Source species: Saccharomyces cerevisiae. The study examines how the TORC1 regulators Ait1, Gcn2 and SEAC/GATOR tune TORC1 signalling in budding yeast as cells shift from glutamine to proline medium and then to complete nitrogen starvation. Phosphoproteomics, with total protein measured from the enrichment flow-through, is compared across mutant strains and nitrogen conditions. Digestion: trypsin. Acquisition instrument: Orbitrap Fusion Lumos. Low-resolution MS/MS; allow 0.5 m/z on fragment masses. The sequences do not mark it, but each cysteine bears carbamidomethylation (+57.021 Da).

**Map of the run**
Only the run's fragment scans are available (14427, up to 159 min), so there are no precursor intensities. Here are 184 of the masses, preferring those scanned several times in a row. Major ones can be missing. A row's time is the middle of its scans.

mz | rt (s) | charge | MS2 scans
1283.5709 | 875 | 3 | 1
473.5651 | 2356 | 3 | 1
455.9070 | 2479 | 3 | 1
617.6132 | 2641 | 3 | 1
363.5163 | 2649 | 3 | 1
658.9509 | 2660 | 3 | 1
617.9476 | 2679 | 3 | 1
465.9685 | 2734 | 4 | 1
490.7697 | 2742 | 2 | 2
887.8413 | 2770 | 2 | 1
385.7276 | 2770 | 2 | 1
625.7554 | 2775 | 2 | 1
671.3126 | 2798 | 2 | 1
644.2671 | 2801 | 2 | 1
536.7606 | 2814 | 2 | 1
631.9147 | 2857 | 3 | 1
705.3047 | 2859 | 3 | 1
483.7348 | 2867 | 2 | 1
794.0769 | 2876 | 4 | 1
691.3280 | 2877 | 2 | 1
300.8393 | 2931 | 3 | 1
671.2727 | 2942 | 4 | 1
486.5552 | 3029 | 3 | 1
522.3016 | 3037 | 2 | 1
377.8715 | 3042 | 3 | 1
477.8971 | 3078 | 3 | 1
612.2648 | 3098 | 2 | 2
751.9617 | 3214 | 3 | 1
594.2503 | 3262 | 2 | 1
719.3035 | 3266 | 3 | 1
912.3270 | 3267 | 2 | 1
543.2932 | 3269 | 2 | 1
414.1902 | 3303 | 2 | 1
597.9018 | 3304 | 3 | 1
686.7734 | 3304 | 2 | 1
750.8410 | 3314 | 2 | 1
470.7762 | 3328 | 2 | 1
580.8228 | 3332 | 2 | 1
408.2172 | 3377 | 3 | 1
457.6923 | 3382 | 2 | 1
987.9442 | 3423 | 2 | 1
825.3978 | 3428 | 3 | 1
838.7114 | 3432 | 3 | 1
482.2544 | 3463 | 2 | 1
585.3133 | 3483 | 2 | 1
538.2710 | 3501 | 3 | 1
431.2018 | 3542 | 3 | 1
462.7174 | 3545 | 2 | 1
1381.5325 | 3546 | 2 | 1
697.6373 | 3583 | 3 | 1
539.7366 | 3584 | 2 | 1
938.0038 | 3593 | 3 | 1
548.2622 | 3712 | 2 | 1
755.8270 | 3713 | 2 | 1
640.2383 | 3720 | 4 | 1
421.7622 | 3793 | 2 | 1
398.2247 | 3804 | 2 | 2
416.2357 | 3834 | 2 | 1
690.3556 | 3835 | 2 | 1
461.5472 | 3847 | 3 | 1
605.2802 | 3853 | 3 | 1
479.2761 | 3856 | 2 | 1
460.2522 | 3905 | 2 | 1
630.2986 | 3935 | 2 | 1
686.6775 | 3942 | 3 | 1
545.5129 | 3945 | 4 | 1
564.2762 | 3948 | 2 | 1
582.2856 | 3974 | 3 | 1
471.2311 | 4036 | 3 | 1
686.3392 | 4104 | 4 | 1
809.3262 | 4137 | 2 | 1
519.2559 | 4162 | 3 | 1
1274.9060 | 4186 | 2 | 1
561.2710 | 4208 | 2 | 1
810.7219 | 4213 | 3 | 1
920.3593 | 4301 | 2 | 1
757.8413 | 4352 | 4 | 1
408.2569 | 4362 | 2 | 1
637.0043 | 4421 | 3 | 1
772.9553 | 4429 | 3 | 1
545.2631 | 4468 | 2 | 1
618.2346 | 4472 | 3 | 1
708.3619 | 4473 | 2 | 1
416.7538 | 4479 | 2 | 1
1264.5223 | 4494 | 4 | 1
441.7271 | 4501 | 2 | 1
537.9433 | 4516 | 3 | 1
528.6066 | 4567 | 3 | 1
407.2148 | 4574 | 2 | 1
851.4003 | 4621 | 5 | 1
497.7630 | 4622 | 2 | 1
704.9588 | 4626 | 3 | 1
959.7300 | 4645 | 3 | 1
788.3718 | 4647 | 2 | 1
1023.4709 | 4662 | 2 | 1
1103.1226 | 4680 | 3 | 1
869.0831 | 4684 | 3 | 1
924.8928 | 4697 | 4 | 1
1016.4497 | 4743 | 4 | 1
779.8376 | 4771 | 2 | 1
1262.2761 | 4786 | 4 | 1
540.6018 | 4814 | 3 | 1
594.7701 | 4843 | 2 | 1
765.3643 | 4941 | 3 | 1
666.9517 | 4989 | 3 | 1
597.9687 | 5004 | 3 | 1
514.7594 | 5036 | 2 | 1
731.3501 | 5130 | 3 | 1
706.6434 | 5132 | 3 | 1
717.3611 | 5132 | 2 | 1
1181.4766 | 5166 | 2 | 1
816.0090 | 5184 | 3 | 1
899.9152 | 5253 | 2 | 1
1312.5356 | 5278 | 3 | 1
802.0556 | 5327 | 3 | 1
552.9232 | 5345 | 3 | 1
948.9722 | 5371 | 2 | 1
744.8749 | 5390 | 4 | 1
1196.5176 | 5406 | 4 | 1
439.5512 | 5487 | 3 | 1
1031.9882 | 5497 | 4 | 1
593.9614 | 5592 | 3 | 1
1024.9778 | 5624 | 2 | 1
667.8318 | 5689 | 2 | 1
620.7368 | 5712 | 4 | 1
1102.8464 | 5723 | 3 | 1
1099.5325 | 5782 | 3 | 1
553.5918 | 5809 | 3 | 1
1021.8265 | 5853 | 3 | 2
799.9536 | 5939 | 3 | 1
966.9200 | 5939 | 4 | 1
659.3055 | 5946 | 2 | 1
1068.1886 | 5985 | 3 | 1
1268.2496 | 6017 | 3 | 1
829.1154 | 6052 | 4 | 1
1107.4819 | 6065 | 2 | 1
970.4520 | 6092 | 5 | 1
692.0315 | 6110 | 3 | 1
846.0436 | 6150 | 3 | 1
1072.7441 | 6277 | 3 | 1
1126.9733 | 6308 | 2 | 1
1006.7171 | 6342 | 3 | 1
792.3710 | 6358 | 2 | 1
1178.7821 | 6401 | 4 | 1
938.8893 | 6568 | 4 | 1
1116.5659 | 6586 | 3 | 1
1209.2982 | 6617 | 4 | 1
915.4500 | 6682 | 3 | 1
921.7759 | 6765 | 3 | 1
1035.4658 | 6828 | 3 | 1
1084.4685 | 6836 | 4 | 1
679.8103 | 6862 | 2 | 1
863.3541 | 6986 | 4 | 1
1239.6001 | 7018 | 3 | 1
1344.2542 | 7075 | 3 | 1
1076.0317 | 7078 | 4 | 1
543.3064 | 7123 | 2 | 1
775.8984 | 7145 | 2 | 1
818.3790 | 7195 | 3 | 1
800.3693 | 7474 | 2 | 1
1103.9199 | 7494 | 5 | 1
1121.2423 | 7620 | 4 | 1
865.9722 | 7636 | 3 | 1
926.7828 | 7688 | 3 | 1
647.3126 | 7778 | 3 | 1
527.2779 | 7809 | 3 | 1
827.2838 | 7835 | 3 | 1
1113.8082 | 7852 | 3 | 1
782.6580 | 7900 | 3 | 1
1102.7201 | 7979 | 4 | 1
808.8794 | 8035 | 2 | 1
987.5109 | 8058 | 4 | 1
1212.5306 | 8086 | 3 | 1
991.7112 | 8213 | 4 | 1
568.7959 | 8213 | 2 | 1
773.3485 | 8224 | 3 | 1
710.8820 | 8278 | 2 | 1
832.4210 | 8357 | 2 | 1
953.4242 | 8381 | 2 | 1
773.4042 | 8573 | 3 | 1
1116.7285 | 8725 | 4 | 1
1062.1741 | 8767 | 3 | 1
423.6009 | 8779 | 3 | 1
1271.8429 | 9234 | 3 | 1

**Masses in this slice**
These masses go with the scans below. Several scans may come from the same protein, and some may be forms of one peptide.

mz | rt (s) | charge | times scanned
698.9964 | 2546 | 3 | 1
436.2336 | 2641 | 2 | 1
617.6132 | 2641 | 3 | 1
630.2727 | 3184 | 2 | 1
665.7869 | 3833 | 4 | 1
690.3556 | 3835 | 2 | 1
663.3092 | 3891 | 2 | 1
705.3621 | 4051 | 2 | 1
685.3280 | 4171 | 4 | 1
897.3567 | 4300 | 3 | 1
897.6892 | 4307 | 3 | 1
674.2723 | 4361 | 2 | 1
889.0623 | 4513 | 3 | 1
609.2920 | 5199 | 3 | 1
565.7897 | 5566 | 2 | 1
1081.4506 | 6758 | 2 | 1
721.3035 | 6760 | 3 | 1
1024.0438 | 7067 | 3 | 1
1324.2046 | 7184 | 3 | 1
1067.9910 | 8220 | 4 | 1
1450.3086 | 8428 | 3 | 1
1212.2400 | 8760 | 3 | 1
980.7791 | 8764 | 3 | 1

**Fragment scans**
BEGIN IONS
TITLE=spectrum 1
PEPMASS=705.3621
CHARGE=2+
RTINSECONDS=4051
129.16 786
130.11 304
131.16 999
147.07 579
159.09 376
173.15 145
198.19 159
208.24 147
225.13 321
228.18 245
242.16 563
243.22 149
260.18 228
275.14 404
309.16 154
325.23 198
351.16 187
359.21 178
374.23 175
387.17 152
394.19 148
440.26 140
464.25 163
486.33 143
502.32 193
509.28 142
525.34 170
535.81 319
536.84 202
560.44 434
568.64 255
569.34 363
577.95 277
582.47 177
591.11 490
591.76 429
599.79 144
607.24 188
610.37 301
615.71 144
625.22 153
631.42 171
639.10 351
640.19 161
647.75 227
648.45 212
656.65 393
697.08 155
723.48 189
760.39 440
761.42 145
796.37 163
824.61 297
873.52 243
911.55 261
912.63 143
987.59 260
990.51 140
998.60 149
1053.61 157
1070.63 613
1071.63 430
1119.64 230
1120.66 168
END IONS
Fragment annotation: 147.07 (y(1) +K), 275.14 (y(2) +K), 374.23 (y(3) +V), 502.32 (y(4) +Q), 631.42 (y(5) +E), 760.39 (y(6) +E), 873.52 (y(7) +L), 987.59 (y(8) +N), 242.16 (b(2) +LQ), 129.16 (y(1)-H2O), 1070.63 (y(9)-H3PO4), 535.81 (y(9)-H3PO4²⁺), 599.79 (y(10)-H3PO4²⁺), 225.13 (b(2)-NH3), 325.23 (b(3)-H3PO4), 509.28 (a(4)), 656.65 (prec-H3PO4²⁺), 761.42 (y(6) 13C), 1071.63 (y(9)-H3PO4 13C)
Interpretation: LQT(ph)NLEEQVKK 0.99

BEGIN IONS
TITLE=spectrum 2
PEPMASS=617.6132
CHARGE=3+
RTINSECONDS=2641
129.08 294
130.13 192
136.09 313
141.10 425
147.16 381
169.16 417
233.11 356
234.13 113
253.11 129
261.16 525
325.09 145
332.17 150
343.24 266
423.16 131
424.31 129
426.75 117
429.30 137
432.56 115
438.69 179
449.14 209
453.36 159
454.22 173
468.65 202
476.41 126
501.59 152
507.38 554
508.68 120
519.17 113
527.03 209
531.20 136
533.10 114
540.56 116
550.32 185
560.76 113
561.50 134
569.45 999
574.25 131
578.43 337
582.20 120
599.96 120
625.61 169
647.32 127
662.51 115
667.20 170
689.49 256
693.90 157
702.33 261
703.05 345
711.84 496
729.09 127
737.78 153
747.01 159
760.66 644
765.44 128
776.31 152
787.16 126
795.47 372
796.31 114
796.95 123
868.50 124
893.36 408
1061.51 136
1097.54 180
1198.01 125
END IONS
Fragment annotation: 147.16 (y(1) +K), 476.41 (y(4) +NSK), 533.10 (y(5) +G), 662.51 (y(6) +E), 776.31 (y(7) +N), 1097.54 (y(10) +PSH), 711.84 (y(13)²⁺ +GTS(ph)), 760.66 (y(14)²⁺ +P), 507.38 (y(14)³⁺), 531.20 (y(15)³⁺ +A), 261.16 (b(2) +YP), 332.17 (b(3) +A), 429.30 (b(4) +P), 747.01 (y(15)-H3PO4²⁺), 233.11 (a(2)), 795.47 (y(16)-H3PO4²⁺ or y(15)²⁺), 136.09 (Y immonium)
Interpretation: YPAPGTS(ph)PSHNEGNSKK 0.70; alternatively YPAPGTSPS(ph)HNEGNSKK 0.15; alternatively YPAPGT(ph)SPSHNEGNSKK 0.10

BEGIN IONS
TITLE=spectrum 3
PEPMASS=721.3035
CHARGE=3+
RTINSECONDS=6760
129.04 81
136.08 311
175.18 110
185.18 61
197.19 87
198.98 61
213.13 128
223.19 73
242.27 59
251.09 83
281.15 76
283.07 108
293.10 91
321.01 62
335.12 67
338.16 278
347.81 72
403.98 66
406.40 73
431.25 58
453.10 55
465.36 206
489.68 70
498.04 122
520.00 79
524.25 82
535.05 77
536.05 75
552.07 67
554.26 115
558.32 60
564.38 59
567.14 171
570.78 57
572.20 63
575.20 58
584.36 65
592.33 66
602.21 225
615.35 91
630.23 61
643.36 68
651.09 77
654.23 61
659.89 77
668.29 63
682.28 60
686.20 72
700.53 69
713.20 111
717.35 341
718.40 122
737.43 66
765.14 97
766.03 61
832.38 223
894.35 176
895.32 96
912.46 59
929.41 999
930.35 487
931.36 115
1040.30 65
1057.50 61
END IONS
Fragment annotation: 175.18 (y(1) +R), 338.16 (y(2) +Y), 554.26 (y(4) +SE), 717.35 (y(5) +Y), 832.38 (y(6) +D), 929.41 (y(7) +P), 465.36 (y(7)²⁺), 1057.50 (y(8) +Q), 251.09 (b(2) +SY), 912.46 (y(7)-NH3), 602.21 (b(6)-H3PO4), 682.28 (b(6)-H2O), 894.35 (b(8)-H3PO4), 223.19 (a(2)), 136.08 (Y immonium), 718.40 (y(5) 13C), 895.32 (b(8)-H3PO4 13C), 930.35 (y(7) 13C)
Interpretation: SYS(ph)PNAYEIQPDYSEYR 0.95

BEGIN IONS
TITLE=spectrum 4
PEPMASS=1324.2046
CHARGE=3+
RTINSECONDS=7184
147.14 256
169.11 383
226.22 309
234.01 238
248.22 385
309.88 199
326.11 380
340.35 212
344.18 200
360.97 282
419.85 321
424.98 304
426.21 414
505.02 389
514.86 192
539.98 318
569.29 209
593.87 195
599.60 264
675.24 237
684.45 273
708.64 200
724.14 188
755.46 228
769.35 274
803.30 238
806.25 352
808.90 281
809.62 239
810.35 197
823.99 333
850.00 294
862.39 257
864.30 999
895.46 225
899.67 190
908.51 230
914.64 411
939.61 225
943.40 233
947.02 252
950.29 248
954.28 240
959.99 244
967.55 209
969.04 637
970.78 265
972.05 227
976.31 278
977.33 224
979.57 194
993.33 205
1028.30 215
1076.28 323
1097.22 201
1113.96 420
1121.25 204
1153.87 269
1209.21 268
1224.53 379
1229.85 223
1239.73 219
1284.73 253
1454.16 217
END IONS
Fragment annotation: 147.14 (y(1) +K), 248.22 (y(2) +T), 326.11 (b(3)-H2O), 344.18 (b(3) or y(3)-NH3), 806.25 (y(13)²⁺ or y(14)-H3PO4²⁺)
Interpretation: NNDDDDDDSYDEYEDDVEPVNDLNRDS(ph)QLNITK isolated at M+1 0.20; alternatively NNDDDDDDSY(ph)DEYEDDVEPVNDLNRDSQLNITK isolated at M+1 0.20; alternatively NNDDDDDDS(ph)YDEYEDDVEPVNDLNRDSQLNITK isolated at M+1 0.15; alternatively NNDDDDDDSYDEY(ph)EDDVEPVNDLNRDSQLNITK isolated at M+1 0.15; alternatively none of these 0.30

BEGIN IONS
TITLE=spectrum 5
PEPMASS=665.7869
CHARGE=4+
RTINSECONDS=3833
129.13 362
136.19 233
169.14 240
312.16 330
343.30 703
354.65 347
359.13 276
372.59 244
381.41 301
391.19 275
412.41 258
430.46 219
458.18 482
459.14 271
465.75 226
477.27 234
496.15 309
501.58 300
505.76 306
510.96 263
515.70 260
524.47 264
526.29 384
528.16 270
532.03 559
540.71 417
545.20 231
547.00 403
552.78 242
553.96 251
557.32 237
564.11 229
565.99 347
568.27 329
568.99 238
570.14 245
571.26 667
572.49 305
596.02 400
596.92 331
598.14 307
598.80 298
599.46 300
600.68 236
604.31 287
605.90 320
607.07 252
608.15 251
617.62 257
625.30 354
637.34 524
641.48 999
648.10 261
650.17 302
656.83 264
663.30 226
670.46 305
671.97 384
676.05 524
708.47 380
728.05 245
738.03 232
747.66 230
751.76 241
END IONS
Fragment annotation: 343.30 (y(3) +APR), 458.18 (y(4) +D), 571.26 (y(5) +I), 708.47 (y(6) +H), 412.41 (y(7)²⁺ +D), 671.97 (y(11)²⁺), 430.46 (b(7)²⁺), 596.02 (b(10)²⁺ +SDE), 312.16 (b(3)-H3PO4), 381.41 (b(7)-H3PO4²⁺), 641.48 (prec-H3PO4⁴⁺)
Interpretation: S(ph)NQKPSHSDEQFDQEDHIDAPR 0.80; alternatively SNQKPSHS(ph)DEQFDQEDHIDAPR 0.15

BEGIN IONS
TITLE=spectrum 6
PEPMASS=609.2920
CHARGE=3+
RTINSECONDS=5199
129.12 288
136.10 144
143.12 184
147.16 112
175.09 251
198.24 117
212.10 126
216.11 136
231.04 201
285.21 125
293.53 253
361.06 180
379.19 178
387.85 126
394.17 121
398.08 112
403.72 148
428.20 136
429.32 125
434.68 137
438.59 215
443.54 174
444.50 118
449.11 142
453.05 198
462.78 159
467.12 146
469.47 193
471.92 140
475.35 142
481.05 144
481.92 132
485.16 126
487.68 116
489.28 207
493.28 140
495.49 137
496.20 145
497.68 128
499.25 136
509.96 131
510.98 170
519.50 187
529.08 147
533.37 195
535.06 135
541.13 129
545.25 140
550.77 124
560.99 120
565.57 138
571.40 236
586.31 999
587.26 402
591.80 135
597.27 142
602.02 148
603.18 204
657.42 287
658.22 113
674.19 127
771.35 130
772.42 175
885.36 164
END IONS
Fragment annotation: 175.09 (y(1) +R), 489.28 (y(4) +QSV), 586.31 (y(5) +P), 657.42 (y(6) +A), 771.35 (y(7) +N), 885.36 (y(8) +N), 216.11 (b(2) +SQ), 496.20 (b(4) +S(ph)L), 597.27 (b(5) +T), 499.25 (b(5)-H3PO4), 587.26 (y(5) 13C), 658.22 (y(6) 13C)
Interpretation: SQS(ph)LTSSVANNAPQSVR 0.70; alternatively S(ph)QSLTSSVANNAPQSVR 0.10; alternatively SQSLTSS(ph)VANNAPQSVR 0.05; alternatively SQSLT(ph)SSVANNAPQSVR 0.05

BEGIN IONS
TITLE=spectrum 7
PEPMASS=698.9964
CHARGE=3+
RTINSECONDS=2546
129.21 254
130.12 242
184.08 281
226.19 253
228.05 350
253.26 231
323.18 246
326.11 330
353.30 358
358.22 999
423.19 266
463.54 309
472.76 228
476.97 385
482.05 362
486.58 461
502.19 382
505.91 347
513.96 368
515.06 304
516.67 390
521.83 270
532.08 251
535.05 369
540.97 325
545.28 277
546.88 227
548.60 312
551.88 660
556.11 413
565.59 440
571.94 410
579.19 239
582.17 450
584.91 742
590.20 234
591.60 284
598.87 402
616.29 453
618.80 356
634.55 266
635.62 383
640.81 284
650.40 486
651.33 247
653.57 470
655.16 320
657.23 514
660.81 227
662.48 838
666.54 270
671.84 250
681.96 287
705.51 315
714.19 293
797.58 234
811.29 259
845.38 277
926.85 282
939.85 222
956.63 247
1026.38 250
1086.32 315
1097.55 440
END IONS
Fragment annotation: 358.22 (y(3) +PNK), 811.29 (y(7)), 1026.38 (y(9) +NT), 513.96 (y(9)²⁺), 1097.55 (y(10) +A), 714.19 (y(13)²⁺ +NTN), 228.05 (b(2) +LN), 129.21 (y(1)-H2O)
Interpretation: LNNNNVNTNANTHSNDPNK 0.90

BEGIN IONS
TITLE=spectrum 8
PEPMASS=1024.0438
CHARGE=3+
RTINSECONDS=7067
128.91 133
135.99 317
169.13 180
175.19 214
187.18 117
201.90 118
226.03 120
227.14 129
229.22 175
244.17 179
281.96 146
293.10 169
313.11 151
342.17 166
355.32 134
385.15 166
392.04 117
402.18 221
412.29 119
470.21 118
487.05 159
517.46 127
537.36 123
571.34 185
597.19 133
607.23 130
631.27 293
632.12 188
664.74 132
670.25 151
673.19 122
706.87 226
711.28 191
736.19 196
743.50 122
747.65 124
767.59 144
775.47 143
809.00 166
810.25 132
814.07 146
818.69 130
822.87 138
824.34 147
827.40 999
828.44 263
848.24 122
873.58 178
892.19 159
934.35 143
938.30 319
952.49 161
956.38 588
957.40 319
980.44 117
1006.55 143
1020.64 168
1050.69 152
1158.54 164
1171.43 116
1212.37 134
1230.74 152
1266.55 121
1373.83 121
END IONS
Fragment annotation: 175.19 (y(1) +R), 402.18 (y(3) +LN), 631.27 (y(5) +ND), 827.40 (y(7) +PV), 956.38 (y(8) +E), 747.65 (b(12)²⁺), 385.15 (y(3)-NH3), 135.99 (Y immonium), 828.44 (y(7) 13C), 957.40 (y(8) 13C)
Interpretation: NNDDDDDDS(ph)YDEYEDDVEPVNDLNR 0.40; alternatively NNDDDDDDSYDEY(ph)EDDVEPVNDLNR 0.30; alternatively NNDDDDDDSY(ph)DEYEDDVEPVNDLNR 0.20

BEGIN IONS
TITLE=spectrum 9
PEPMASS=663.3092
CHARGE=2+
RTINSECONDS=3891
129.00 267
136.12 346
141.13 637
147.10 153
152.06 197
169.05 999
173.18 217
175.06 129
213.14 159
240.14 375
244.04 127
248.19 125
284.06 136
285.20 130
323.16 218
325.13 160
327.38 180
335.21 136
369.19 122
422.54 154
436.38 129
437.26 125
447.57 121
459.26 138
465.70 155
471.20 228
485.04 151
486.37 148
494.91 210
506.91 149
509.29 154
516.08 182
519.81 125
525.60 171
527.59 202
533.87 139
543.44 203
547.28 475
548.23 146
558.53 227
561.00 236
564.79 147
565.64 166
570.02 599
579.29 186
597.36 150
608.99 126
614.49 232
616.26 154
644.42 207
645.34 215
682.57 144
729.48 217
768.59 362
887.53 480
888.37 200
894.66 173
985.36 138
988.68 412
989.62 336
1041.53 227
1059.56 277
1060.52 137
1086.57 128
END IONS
Fragment annotation: 147.10 (y(1) +K), 248.19 (y(2) +T), 335.21 (y(3) +S), 547.28 (y(5) +PD), 985.36 (y(9)), 1086.57 (y(10) +T), 169.05 (b(2) +AP), 240.14 (b(3) +A), 616.26 (y(6)-H3PO4), 729.48 (y(7)-H3PO4), 887.53 (y(9)-H3PO4), 988.68 (y(10)-H3PO4), 1059.56 (y(11)-H3PO4), 323.16 (b(4)-H2O), 141.13 (a(2)), 579.29 (y(11)²⁺ or y(12)-H3PO4²⁺), 614.49 (prec-H3PO4²⁺), 548.23 (y(5) 13C), 888.37 (y(9)-H3PO4 13C)
Interpretation: APATGTIS(ph)PDSTK 0.98

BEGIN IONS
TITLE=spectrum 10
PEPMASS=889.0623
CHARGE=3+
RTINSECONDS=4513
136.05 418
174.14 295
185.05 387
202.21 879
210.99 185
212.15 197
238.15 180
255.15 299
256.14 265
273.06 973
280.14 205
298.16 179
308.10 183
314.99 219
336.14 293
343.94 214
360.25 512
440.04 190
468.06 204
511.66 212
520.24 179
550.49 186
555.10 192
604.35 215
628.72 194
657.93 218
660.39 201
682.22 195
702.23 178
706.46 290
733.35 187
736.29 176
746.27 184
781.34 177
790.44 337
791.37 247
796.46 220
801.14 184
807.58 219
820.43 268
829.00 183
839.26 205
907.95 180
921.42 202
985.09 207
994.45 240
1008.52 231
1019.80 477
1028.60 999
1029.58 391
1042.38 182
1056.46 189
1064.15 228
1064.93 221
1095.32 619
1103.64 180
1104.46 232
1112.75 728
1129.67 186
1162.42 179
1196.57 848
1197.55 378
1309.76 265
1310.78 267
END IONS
Fragment annotation: 360.25 (y(3) +ANR), 238.15 (y(4)²⁺ +D), 706.46 (y(7) +SGS), 820.43 (y(8) +N), 921.42 (y(9) +T), 1008.52 (y(10) +S), 1095.32 (y(11) +S), 1196.57 (y(12) +T), 1309.76 (y(13) +I), 994.45 (y(19)²⁺), 202.21 (b(2) +NS), 273.06 (b(3) +A), 1028.60 (y(20)-H3PO4²⁺), 1064.15 (y(21)-H3PO4²⁺), 185.05 (b(2)-NH3), 255.15 (b(3)-H2O), 174.14 (a(2)), 1112.75 (y(22)-H3PO4²⁺ or y(21)²⁺), 1197.55 (y(12) 13C), 1310.78 (y(13) 13C)
Interpretation: NSAAPAS(ph)PLSNEHITSSTNSGSDANR 0.65; alternatively NSAAPASPLS(ph)NEHITSSTNSGSDANR 0.30

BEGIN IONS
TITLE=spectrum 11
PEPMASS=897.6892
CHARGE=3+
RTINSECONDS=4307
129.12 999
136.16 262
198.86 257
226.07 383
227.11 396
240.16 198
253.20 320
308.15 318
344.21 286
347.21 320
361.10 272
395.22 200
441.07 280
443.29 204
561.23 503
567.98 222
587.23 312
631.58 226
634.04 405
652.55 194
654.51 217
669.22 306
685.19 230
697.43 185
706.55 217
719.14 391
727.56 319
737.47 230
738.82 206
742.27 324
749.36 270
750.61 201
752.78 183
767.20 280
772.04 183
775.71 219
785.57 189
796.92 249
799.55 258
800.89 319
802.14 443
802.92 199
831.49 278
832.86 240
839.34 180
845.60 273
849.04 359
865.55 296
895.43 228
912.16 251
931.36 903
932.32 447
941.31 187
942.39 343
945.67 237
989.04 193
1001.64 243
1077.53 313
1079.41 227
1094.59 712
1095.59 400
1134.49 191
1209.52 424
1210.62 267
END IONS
Fragment annotation: 361.10 (y(3) +VSR), 561.23 (y(5) +EA), 654.51 (y(11)²⁺), 775.71 (y(13)²⁺ +DK), 441.07 (b(4)), 669.22 (b(6) +NN), 912.16 (b(9) +GAD), 831.49 (b(15)²⁺), 344.21 (y(3)-NH3), 931.36 (y(9)-H3PO4), 1094.59 (y(10)-H3PO4), 308.15 (b(3)-H2O), 1209.52 (y(11)-H3PO4 or b(23)-H3PO4²⁺), 136.16 (Y immonium), 932.32 (y(9)-H3PO4 13C), 1095.59 (y(10)-H3PO4 13C)
Interpretation: GMHDNNGADLDDKDYGS(ph)EDEAVSR isolated at M+1 0.65; alternatively none of these 0.35

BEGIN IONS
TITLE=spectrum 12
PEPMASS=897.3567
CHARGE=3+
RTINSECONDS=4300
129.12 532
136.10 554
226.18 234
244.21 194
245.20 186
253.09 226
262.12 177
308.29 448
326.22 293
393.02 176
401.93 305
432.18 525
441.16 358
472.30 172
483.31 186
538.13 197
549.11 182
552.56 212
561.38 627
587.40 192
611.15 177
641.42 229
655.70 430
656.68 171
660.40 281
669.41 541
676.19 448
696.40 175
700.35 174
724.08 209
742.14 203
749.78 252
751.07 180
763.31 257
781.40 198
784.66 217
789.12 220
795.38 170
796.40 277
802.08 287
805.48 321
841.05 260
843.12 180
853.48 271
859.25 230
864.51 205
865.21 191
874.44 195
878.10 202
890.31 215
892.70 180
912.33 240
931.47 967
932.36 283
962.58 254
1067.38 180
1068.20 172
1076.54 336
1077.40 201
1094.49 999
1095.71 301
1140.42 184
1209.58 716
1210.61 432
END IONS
Fragment annotation: 262.12 (y(2) +SR), 432.18 (y(4) +AV), 561.38 (y(5) +E), 676.19 (y(6) +D), 805.48 (y(7) +E), 890.31 (y(15)²⁺), 655.70 (y(17)³⁺ +AD), 326.22 (b(3) +GMH), 441.16 (b(4) +D), 912.33 (b(9)), 1140.42 (b(11) +LD), 749.78 (b(14)²⁺ +DKD), 244.21 (y(2)-H2O), 874.44 (y(8)-H3PO4), 931.47 (y(9)-H3PO4), 1094.49 (y(10)-H3PO4), 784.66 (y(14)-H3PO4²⁺), 841.05 (y(15)-H3PO4²⁺), 962.58 (y(18)-H3PO4²⁺), 1076.54 (y(20)-H3PO4²⁺), 669.41 (b(6) or y(12)-H3PO4²⁺), 1209.58 (y(11)-H3PO4 or b(23)-H3PO4²⁺), 136.10 (Y immonium), 932.36 (y(9)-H3PO4 13C)
Interpretation: GMHDNNGADLDDKDYGS(ph)EDEAVSR 0.99

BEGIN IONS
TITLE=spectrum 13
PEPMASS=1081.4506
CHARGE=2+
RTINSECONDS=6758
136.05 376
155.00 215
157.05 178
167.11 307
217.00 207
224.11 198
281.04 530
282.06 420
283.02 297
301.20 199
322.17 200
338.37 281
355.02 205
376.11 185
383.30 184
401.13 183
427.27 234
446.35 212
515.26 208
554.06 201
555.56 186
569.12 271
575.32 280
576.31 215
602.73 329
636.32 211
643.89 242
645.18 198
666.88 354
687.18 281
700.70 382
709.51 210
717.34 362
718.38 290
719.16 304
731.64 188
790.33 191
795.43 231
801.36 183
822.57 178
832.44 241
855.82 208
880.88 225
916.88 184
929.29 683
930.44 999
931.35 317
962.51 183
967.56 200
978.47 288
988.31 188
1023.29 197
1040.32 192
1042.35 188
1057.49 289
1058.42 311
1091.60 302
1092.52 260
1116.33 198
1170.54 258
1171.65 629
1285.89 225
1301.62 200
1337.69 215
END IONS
Fragment annotation: 338.37 (y(2) +YR), 554.06 (y(4) +SE), 717.34 (y(5) +Y), 832.44 (y(6) +D), 929.29 (y(7) +P), 1057.49 (y(8) +Q), 1170.54 (y(9) +I), 515.26 (b(4)), 157.05 (y(1)-H2O), 136.05 (Y immonium)
Interpretation: SYS(ph)PNAYEIQPDYSEYR 0.45; alternatively S(ph)YSPNAYEIQPDYSEYR 0.45; alternatively SY(ph)SPNAYEIQPDYSEYR 0.10

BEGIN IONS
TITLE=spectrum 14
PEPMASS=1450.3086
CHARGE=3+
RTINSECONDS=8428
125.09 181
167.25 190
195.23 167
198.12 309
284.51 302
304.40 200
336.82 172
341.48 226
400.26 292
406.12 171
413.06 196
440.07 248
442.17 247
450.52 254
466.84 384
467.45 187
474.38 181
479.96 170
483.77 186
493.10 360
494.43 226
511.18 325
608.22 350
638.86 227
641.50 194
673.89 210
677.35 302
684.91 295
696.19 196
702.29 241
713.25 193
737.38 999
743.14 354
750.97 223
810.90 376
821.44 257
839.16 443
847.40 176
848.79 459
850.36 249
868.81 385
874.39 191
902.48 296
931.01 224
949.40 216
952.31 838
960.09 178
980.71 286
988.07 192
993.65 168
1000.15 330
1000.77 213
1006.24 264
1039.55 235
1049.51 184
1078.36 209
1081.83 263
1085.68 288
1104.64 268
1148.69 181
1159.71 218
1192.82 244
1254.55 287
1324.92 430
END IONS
Fragment annotation: 493.10 (y(5)), 608.22 (y(6) +D), 737.38 (y(7) +E), 850.36 (y(8) +I), 949.40 (y(9) +V), 1078.36 (y(10) +E), 702.29 (b(7)), 839.16 (b(8) +H), 952.31 (b(9) +I), 1049.51 (b(10) +P), 696.19 (y(13)-H3PO4²⁺)
Interpretation: DNTGNLSHIPGEWEAT(ph)PATASTDVLSNET(ph)TEVIEDGSTTK isolated at M+1 0.25; alternatively DNTGNLSHIPGEWEAT(ph)PATASTDVLS(ph)NETTEVIEDGSTTK isolated at M+1 0.20; alternatively DNTGNLSHIPGEWEAT(ph)PATASTDVLSNETT(ph)EVIEDGSTTK isolated at M+1 0.15; alternatively none of these 0.40

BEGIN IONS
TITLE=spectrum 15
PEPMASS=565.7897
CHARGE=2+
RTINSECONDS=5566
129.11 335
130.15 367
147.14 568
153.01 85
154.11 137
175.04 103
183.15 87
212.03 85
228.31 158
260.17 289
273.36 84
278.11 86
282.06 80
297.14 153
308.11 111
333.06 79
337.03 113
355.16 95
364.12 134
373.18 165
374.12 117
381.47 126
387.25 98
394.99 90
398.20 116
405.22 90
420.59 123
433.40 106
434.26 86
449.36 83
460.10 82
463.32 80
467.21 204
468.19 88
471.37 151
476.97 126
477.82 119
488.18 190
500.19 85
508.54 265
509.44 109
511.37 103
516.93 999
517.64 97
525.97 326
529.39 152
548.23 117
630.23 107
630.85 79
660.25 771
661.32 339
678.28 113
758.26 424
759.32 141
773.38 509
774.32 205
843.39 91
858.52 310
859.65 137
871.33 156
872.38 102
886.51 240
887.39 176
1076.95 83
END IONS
Fragment annotation: 147.14 (y(1) +K), 260.17 (y(2) +L), 373.18 (y(3) +L), 394.99 (b(3) +RAS(ph)), 758.26 (b(6) +TFD), 871.33 (b(7) +L), 355.16 (y(3)-H2O), 297.14 (b(3)-H3PO4), 398.20 (b(4)-H3PO4), 273.36 (b(5)-H3PO4²⁺), 660.25 (b(6)-H3PO4), 773.38 (b(7)-H3PO4), 387.25 (b(7)-H3PO4²⁺), 886.51 (b(8)-H3PO4), 129.11 (a(1)), 843.39 (a(7)), 488.18 (y(4) or y(8)²⁺), 516.93 (prec-H3PO4²⁺), 661.32 (b(6)-H3PO4 13C), 759.32 (b(6) 13C), 774.32 (b(7)-H3PO4 13C), 872.38 (b(7) 13C)
Interpretation: RAS(ph)TFDLLK 0.90; alternatively RAST(ph)FDLLK 0.10

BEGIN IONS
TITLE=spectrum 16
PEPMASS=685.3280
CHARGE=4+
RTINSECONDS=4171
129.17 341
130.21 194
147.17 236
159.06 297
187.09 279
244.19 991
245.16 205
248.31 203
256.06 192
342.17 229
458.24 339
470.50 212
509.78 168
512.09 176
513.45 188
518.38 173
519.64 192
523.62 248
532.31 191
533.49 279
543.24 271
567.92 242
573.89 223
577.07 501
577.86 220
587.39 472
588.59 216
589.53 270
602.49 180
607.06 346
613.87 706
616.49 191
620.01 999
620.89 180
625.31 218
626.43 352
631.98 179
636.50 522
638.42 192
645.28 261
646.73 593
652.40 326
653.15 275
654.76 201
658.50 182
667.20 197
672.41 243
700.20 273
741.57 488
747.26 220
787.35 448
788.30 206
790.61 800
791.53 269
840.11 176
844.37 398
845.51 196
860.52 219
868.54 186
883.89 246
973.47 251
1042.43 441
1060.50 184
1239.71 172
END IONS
Fragment annotation: 147.17 (y(1) +K), 244.19 (y(2) +P), 868.54 (y(8)), 518.38 (y(9)²⁺ +S(ph)), 646.73 (y(11)²⁺ +QE), 747.26 (y(13)²⁺ +SI), 790.61 (y(14)²⁺ +S), 840.11 (y(15)²⁺ +V), 883.89 (y(16)²⁺ +S), 589.53 (y(16)³⁺), 342.17 (b(3) +RAN), 543.24 (b(5) +SN), 672.41 (b(6) +E), 787.35 (b(7) +D), 844.37 (b(8) +G), 973.47 (b(9) +E), 1060.50 (b(10) +S), 667.20 (b(13)²⁺ +VSS), 625.31 (y(6)-H2O), 741.57 (y(14)-H3PO4²⁺), 1042.43 (b(10)-H2O), 658.50 (b(13)-H2O²⁺), 129.17 (a(1)), 788.30 (b(7) 13C), 845.51 (b(8) 13C)
Interpretation: RANSNEDGESVSSIQES(ph)PKISAQPK 0.80; alternatively RANSNEDGESVSSIQESPKIS(ph)AQPK 0.15

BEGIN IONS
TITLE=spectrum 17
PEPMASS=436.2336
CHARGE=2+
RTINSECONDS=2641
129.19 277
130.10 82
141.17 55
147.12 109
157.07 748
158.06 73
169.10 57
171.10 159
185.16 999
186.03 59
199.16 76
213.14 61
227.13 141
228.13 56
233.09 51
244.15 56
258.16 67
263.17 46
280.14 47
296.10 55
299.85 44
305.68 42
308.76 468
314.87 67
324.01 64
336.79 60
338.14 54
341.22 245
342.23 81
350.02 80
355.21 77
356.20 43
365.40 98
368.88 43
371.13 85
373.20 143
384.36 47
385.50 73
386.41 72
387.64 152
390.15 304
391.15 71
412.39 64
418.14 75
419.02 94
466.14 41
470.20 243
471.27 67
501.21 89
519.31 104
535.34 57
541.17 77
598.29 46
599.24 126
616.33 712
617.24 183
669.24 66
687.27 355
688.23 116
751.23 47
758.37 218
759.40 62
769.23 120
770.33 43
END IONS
Fragment annotation: 147.12 (y(1) +K), 390.15 (y(3) +NE), 519.31 (y(4) +E), 616.33 (y(5) +P), 308.76 (y(5)²⁺), 687.27 (y(6) +A), 758.37 (y(7) +A), 185.16 (b(2) +LA), 129.19 (y(1)-H2O), 258.16 (y(2)-H2O), 373.20 (y(3)-NH3), 501.21 (y(4)-H2O), 598.29 (y(5)-H2O), 599.24 (y(5)-NH3), 669.24 (y(6)-H2O), 157.07 (a(2)), 391.15 (y(3) 13C), 617.24 (y(5) 13C), 688.23 (y(6) 13C), 759.40 (y(7) 13C)
Interpretation: LAAPENEK 0.90

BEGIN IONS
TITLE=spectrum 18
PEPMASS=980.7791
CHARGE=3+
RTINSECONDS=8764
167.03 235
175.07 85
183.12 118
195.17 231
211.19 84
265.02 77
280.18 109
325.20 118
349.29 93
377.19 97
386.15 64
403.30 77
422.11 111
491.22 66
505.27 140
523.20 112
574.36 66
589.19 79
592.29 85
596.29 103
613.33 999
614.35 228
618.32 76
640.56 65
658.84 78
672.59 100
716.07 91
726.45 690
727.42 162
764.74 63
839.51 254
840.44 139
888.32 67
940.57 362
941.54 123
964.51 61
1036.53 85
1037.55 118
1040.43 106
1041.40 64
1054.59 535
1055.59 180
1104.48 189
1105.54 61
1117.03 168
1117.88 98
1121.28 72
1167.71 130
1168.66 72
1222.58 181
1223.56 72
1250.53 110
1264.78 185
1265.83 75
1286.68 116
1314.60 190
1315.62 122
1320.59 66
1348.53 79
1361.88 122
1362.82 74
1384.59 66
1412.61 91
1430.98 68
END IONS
Fragment annotation: 175.07 (y(1) +R), 403.30 (y(3) +NN), 613.33 (y(5) +PI), 726.45 (y(6) +L), 839.51 (y(7) +I), 940.57 (y(8) +T), 1054.59 (y(9) +N), 1167.71 (y(10) +L), 1264.78 (y(11) +P), 195.17 (b(4)²⁺), 888.32 (b(8)), 1412.61 (b(12)), 386.15 (y(3)-NH3), 596.29 (y(5)-NH3), 1036.53 (y(9)-H2O), 1037.55 (y(9)-NH3), 716.07 (y(13)-H3PO4²⁺), 1104.48 (b(10)-H3PO4), 1314.60 (b(12)-H3PO4), 589.19 (a(6)), 614.35 (y(5) 13C), 727.42 (y(6) 13C), 840.44 (y(7) 13C), 941.54 (y(8) 13C), 1055.59 (y(9) 13C), 1105.54 (b(10)-H3PO4 13C), 1168.66 (y(10) 13C), 1265.83 (y(11) 13C), 1315.62 (b(12)-H3PO4 13C)
Interpretation: SEDGNNDRM(ox)S(ph)PLPS(ph)PLNTILPINNR 0.80; alternatively S(ph)EDGNNDRM(ox)SPLPS(ph)PLNTILPINNR 0.15

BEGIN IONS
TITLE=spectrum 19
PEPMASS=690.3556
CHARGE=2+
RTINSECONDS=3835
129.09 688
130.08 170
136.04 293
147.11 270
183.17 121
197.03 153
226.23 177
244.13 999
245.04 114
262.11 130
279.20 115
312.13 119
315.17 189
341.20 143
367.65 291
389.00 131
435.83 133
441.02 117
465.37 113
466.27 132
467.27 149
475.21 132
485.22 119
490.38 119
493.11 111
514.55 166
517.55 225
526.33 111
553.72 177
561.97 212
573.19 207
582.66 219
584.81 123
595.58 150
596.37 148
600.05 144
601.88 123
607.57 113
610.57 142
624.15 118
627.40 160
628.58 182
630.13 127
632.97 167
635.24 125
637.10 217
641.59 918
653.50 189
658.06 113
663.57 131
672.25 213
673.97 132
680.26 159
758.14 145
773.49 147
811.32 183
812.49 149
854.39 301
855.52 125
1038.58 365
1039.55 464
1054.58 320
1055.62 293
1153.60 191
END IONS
Fragment annotation: 147.11 (y(1) +K), 244.13 (y(2) +P), 315.17 (y(3) +A), 1039.55 (y(10)), 341.20 (b(3) +KVL), 129.09 (y(1)-H2O), 226.23 (y(2)-H2O), 1054.58 (y(11)-H3PO4), 1153.60 (y(12)-H3PO4), 854.39 (b(9)-H3PO4), 1038.58 (b(11)-H3PO4), 641.59 (prec-H3PO4²⁺), 855.52 (b(9)-H3PO4 13C)
Interpretation: KVLS(ph)SNGGEIAPK 0.80; alternatively KVLSS(ph)NGGEIAPK 0.20

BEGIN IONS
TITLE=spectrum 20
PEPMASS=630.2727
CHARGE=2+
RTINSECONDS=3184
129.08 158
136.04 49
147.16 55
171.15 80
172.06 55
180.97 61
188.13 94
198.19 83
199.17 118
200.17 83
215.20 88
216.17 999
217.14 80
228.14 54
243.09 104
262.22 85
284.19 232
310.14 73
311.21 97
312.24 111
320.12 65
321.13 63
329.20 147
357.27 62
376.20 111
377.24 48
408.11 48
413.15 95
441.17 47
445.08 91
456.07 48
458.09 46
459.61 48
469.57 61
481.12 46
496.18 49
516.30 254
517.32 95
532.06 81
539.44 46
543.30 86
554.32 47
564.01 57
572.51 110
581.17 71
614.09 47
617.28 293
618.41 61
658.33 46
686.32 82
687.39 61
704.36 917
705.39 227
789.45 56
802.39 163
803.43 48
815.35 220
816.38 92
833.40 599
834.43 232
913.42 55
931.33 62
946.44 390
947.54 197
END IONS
Fragment annotation: 262.22 (y(2) +SR), 376.20 (y(3) +N), 543.30 (y(4) +S(ph)), 802.39 (y(7) +STA), 931.33 (y(8) +E), 216.17 (b(2) +TN), 329.20 (b(3) +L), 445.08 (y(4)-H3PO4), 516.30 (y(5)-H3PO4), 617.28 (y(6)-H3PO4), 704.36 (y(7)-H3PO4), 833.40 (y(8)-H3PO4), 913.42 (y(8)-H2O), 946.44 (y(9)-H3PO4), 198.19 (b(2)-H2O), 199.17 (b(2)-NH3), 311.21 (b(3)-H2O), 312.24 (b(3)-NH3), 441.17 (b(4)-NH3), 188.13 (a(2)), 517.32 (y(5)-H3PO4 13C), 705.39 (y(7)-H3PO4 13C), 803.43 (y(7) 13C), 834.43 (y(8)-H3PO4 13C), 947.54 (y(9)-H3PO4 13C)
Interpretation: TNLESTAS(ph)NSR 0.85; alternatively TNLESTASNS(ph)R 0.15

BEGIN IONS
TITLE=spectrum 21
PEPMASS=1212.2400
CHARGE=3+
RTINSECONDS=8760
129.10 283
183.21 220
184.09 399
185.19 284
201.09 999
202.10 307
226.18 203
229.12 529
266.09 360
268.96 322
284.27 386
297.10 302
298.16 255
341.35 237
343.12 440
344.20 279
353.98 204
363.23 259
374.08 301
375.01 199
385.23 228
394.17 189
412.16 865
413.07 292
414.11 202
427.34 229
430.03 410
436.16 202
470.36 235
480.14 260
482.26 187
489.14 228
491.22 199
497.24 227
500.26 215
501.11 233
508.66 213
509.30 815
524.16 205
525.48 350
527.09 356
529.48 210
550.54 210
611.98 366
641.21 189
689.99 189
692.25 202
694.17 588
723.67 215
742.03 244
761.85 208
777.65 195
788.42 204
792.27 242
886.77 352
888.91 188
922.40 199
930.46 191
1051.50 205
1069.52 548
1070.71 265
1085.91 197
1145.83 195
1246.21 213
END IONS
Fragment annotation: 284.27 (y(2) +HK), 412.16 (y(3) +Q), 509.30 (y(4) +P), 694.17 (y(6) +GQ), 922.40 (y(8) +LD), 1069.52 (y(9) +F), 229.12 (b(2) +DL), 343.12 (b(3) +N), 430.03 (b(4) +S), 129.10 (y(1)-H2O), 266.09 (y(2)-H2O), 394.17 (y(3)-H2O), 491.22 (y(4)-H2O), 1051.50 (y(9)-H2O), 201.09 (a(2)), 413.07 (y(3) 13C), 1070.71 (y(9) 13C)
Interpretation: DLNSLPSVTDLPEM(ox)DSTT(ph)PVNEIFLDGQPQHK isolated at M+1 0.55; alternatively DLNSLPSVTDLPEM(ox)DST(ph)TPVNEIFLDGQPQHK isolated at M+1 0.10; alternatively DLNSLPSVTDLPEM(ox)DS(ph)TTPVNEIFLDGQPQHK isolated at M+1 0.10; alternatively DLNSLPSVT(ph)DLPEM(ox)DSTTPVNEIFLDGQPQHK isolated at M+1 0.05; alternatively none of these 0.20

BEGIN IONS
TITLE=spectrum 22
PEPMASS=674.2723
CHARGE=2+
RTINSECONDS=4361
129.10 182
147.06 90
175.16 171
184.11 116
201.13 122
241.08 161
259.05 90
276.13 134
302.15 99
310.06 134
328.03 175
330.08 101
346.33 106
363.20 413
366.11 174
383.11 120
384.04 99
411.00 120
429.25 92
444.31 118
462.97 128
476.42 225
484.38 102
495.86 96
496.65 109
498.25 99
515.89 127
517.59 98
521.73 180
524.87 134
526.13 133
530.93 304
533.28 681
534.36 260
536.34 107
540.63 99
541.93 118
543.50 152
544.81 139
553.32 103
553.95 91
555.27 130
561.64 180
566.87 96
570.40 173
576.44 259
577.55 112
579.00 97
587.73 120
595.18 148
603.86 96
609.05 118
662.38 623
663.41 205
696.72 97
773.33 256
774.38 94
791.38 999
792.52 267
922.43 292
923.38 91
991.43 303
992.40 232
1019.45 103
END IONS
Fragment annotation: 175.16 (y(1) +R), 276.13 (y(2) +T), 363.20 (y(3) +S), 476.42 (y(4) +L), 533.28 (y(5) +G), 662.38 (y(6) +E), 791.38 (y(7) +E), 922.43 (y(8) +M), 259.05 (b(3) +GSN), 773.33 (y(7)-H2O), 991.43 (y(9)-H3PO4), 241.08 (b(3)-H2O), 328.03 (b(4)-H3PO4), 534.36 (y(5) 13C), 663.41 (y(6) 13C), 792.52 (y(7) 13C), 923.38 (y(8) 13C), 992.40 (y(9)-H3PO4 13C)
Interpretation: GSNS(ph)MEEGLSTR 0.90; alternatively GS(ph)NSMEEGLSTR 0.05

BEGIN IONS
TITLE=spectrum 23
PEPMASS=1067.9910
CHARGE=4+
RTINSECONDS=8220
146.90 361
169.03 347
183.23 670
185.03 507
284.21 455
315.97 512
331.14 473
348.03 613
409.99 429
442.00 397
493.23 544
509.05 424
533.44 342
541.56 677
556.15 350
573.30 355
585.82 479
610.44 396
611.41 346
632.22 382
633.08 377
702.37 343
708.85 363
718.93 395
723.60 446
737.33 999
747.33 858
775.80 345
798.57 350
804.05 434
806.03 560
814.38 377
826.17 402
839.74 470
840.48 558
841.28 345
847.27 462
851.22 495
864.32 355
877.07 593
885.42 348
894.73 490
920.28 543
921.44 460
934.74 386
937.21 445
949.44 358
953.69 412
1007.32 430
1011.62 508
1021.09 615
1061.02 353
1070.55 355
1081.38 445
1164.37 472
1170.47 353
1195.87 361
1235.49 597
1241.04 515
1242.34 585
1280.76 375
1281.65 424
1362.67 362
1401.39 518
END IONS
Fragment annotation: 493.23 (y(5)), 737.33 (y(7) +ED), 949.44 (y(9) +VI), 331.14 (b(3) +DNT), 702.37 (b(7)), 1235.49 (b(12)), 1280.76 (y(12) or b(25)-H3PO4²⁺)
Interpretation: DNTGNLSHIPGEWEAT(ph)PATASTDVLSNETTEVIEDGSTTK isolated at M+1 0.40; alternatively DNTGNLSHIPGEWEATPATAS(ph)TDVLSNETTEVIEDGSTTK isolated at M+1 0.15; alternatively DNTGNLSHIPGEWEATPAT(ph)ASTDVLSNETTEVIEDGSTTK isolated at M+1 0.10; alternatively DNTGNLSHIPGEWEATPATAST(ph)DVLSNETTEVIEDGSTTK isolated at M+1 0.05; alternatively none of these 0.30

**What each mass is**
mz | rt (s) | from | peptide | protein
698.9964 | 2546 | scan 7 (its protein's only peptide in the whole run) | LNNNNVNTNANTHSNDPNK | DAL80 (rests on one peptide)
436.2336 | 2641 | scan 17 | LAAPENEK | -
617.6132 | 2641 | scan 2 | YPAPGTS(ph)PSHNEGNSKK (site uncertain) | EDE1
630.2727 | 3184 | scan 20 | TNLESTAS(ph)NSR (site uncertain) | QDR3
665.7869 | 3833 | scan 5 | S(ph)NQKPSHSDEQFDQEDHIDAPR (site uncertain) | TCO89
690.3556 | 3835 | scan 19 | KVLS(ph)SNGGEIAPK (site uncertain) | QDR3
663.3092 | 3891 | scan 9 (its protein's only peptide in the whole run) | APATGTIS(ph)PDSTK | MAC1 (rests on one peptide)
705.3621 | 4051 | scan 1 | LQT(ph)NLEEQVKK | QDR3
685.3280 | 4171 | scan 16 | RANSNEDGESVSSIQES(ph)PKISAQPK (site uncertain) | EDE1
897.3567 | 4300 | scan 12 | GMHDNNGADLDDKDYGS(ph)EDEAVSR | SAS10
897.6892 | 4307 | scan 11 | GMHDNNGADLDDKDYGS(ph)EDEAVSR isolated at M+1 (uncertain) | SAS10, if the peptide is right
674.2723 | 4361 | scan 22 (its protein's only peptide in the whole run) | GSNS(ph)MEEGLSTR (site uncertain) | PFF1 (or a close relative) (rests on one peptide)
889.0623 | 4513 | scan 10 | NSAAPAS(ph)PLSNEHITSSTNSGSDANR (site uncertain) | TCO89
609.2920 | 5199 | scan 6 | SQS(ph)LTSSVANNAPQSVR (site uncertain) | EDE1
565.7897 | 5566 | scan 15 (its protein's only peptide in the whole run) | RAS(ph)TFDLLK (site uncertain) | CHS3 (rests on one peptide)
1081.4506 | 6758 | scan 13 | SYS(ph)PNAYEIQPDYSEYR (site uncertain) | YPI1
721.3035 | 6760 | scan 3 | SYS(ph)PNAYEIQPDYSEYR | YPI1
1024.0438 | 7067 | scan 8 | NNDDDDDDS(ph)YDEYEDDVEPVNDLNR (site uncertain) | MIL1
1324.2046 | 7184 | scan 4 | NNDDDDDDSYDEYEDDVEPVNDLNRDS(ph)QLNITK isolated at M+1 (only a guess) | MIL1, if the peptide is right
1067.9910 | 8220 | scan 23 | DNTGNLSHIPGEWEAT(ph)PATASTDVLSNETTEVIEDGSTTK isolated at M+1 (only a guess) | EDE1, if the peptide is right
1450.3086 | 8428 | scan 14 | DNTGNLSHIPGEWEAT(ph)PATASTDVLSNET(ph)TEVIEDGSTTK isolated at M+1 (only a guess) | EDE1, if the peptide is right
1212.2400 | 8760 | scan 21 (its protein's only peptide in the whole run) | DLNSLPSVTDLPEM(ox)DSTT(ph)PVNEIFLDGQPQHK isolated at M+1 (site uncertain) | BCK2 (rests on one peptide)
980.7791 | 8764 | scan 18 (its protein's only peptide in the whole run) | SEDGNNDRM(ox)S(ph)PLPS(ph)PLNTILPINNR (site uncertain) | SPC42 (rests on one peptide)

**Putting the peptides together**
- Scans 1, 19 and 20: 3 peptides of Quinidine resistance protein 3 (QDR3, P38227). These scans cover residues 50-60 and 423-445 of its 689 residues.
- Scans 2, 6 and 16: 3 peptides of EH domain-containing and endocytosis protein 1 (EDE1, P34216). These scans cover residues 1006-1022, 1084-1108 and 1173-1189 of its 1381 residues. Scans 14 and 23 may belong here too.
- Scans 5 and 10: 2 peptides of Target of rapamycin complex 1 subunit TCO89 (TCO89, Q08921). These scans cover residues 327-348 and 540-565 of its 799 residues.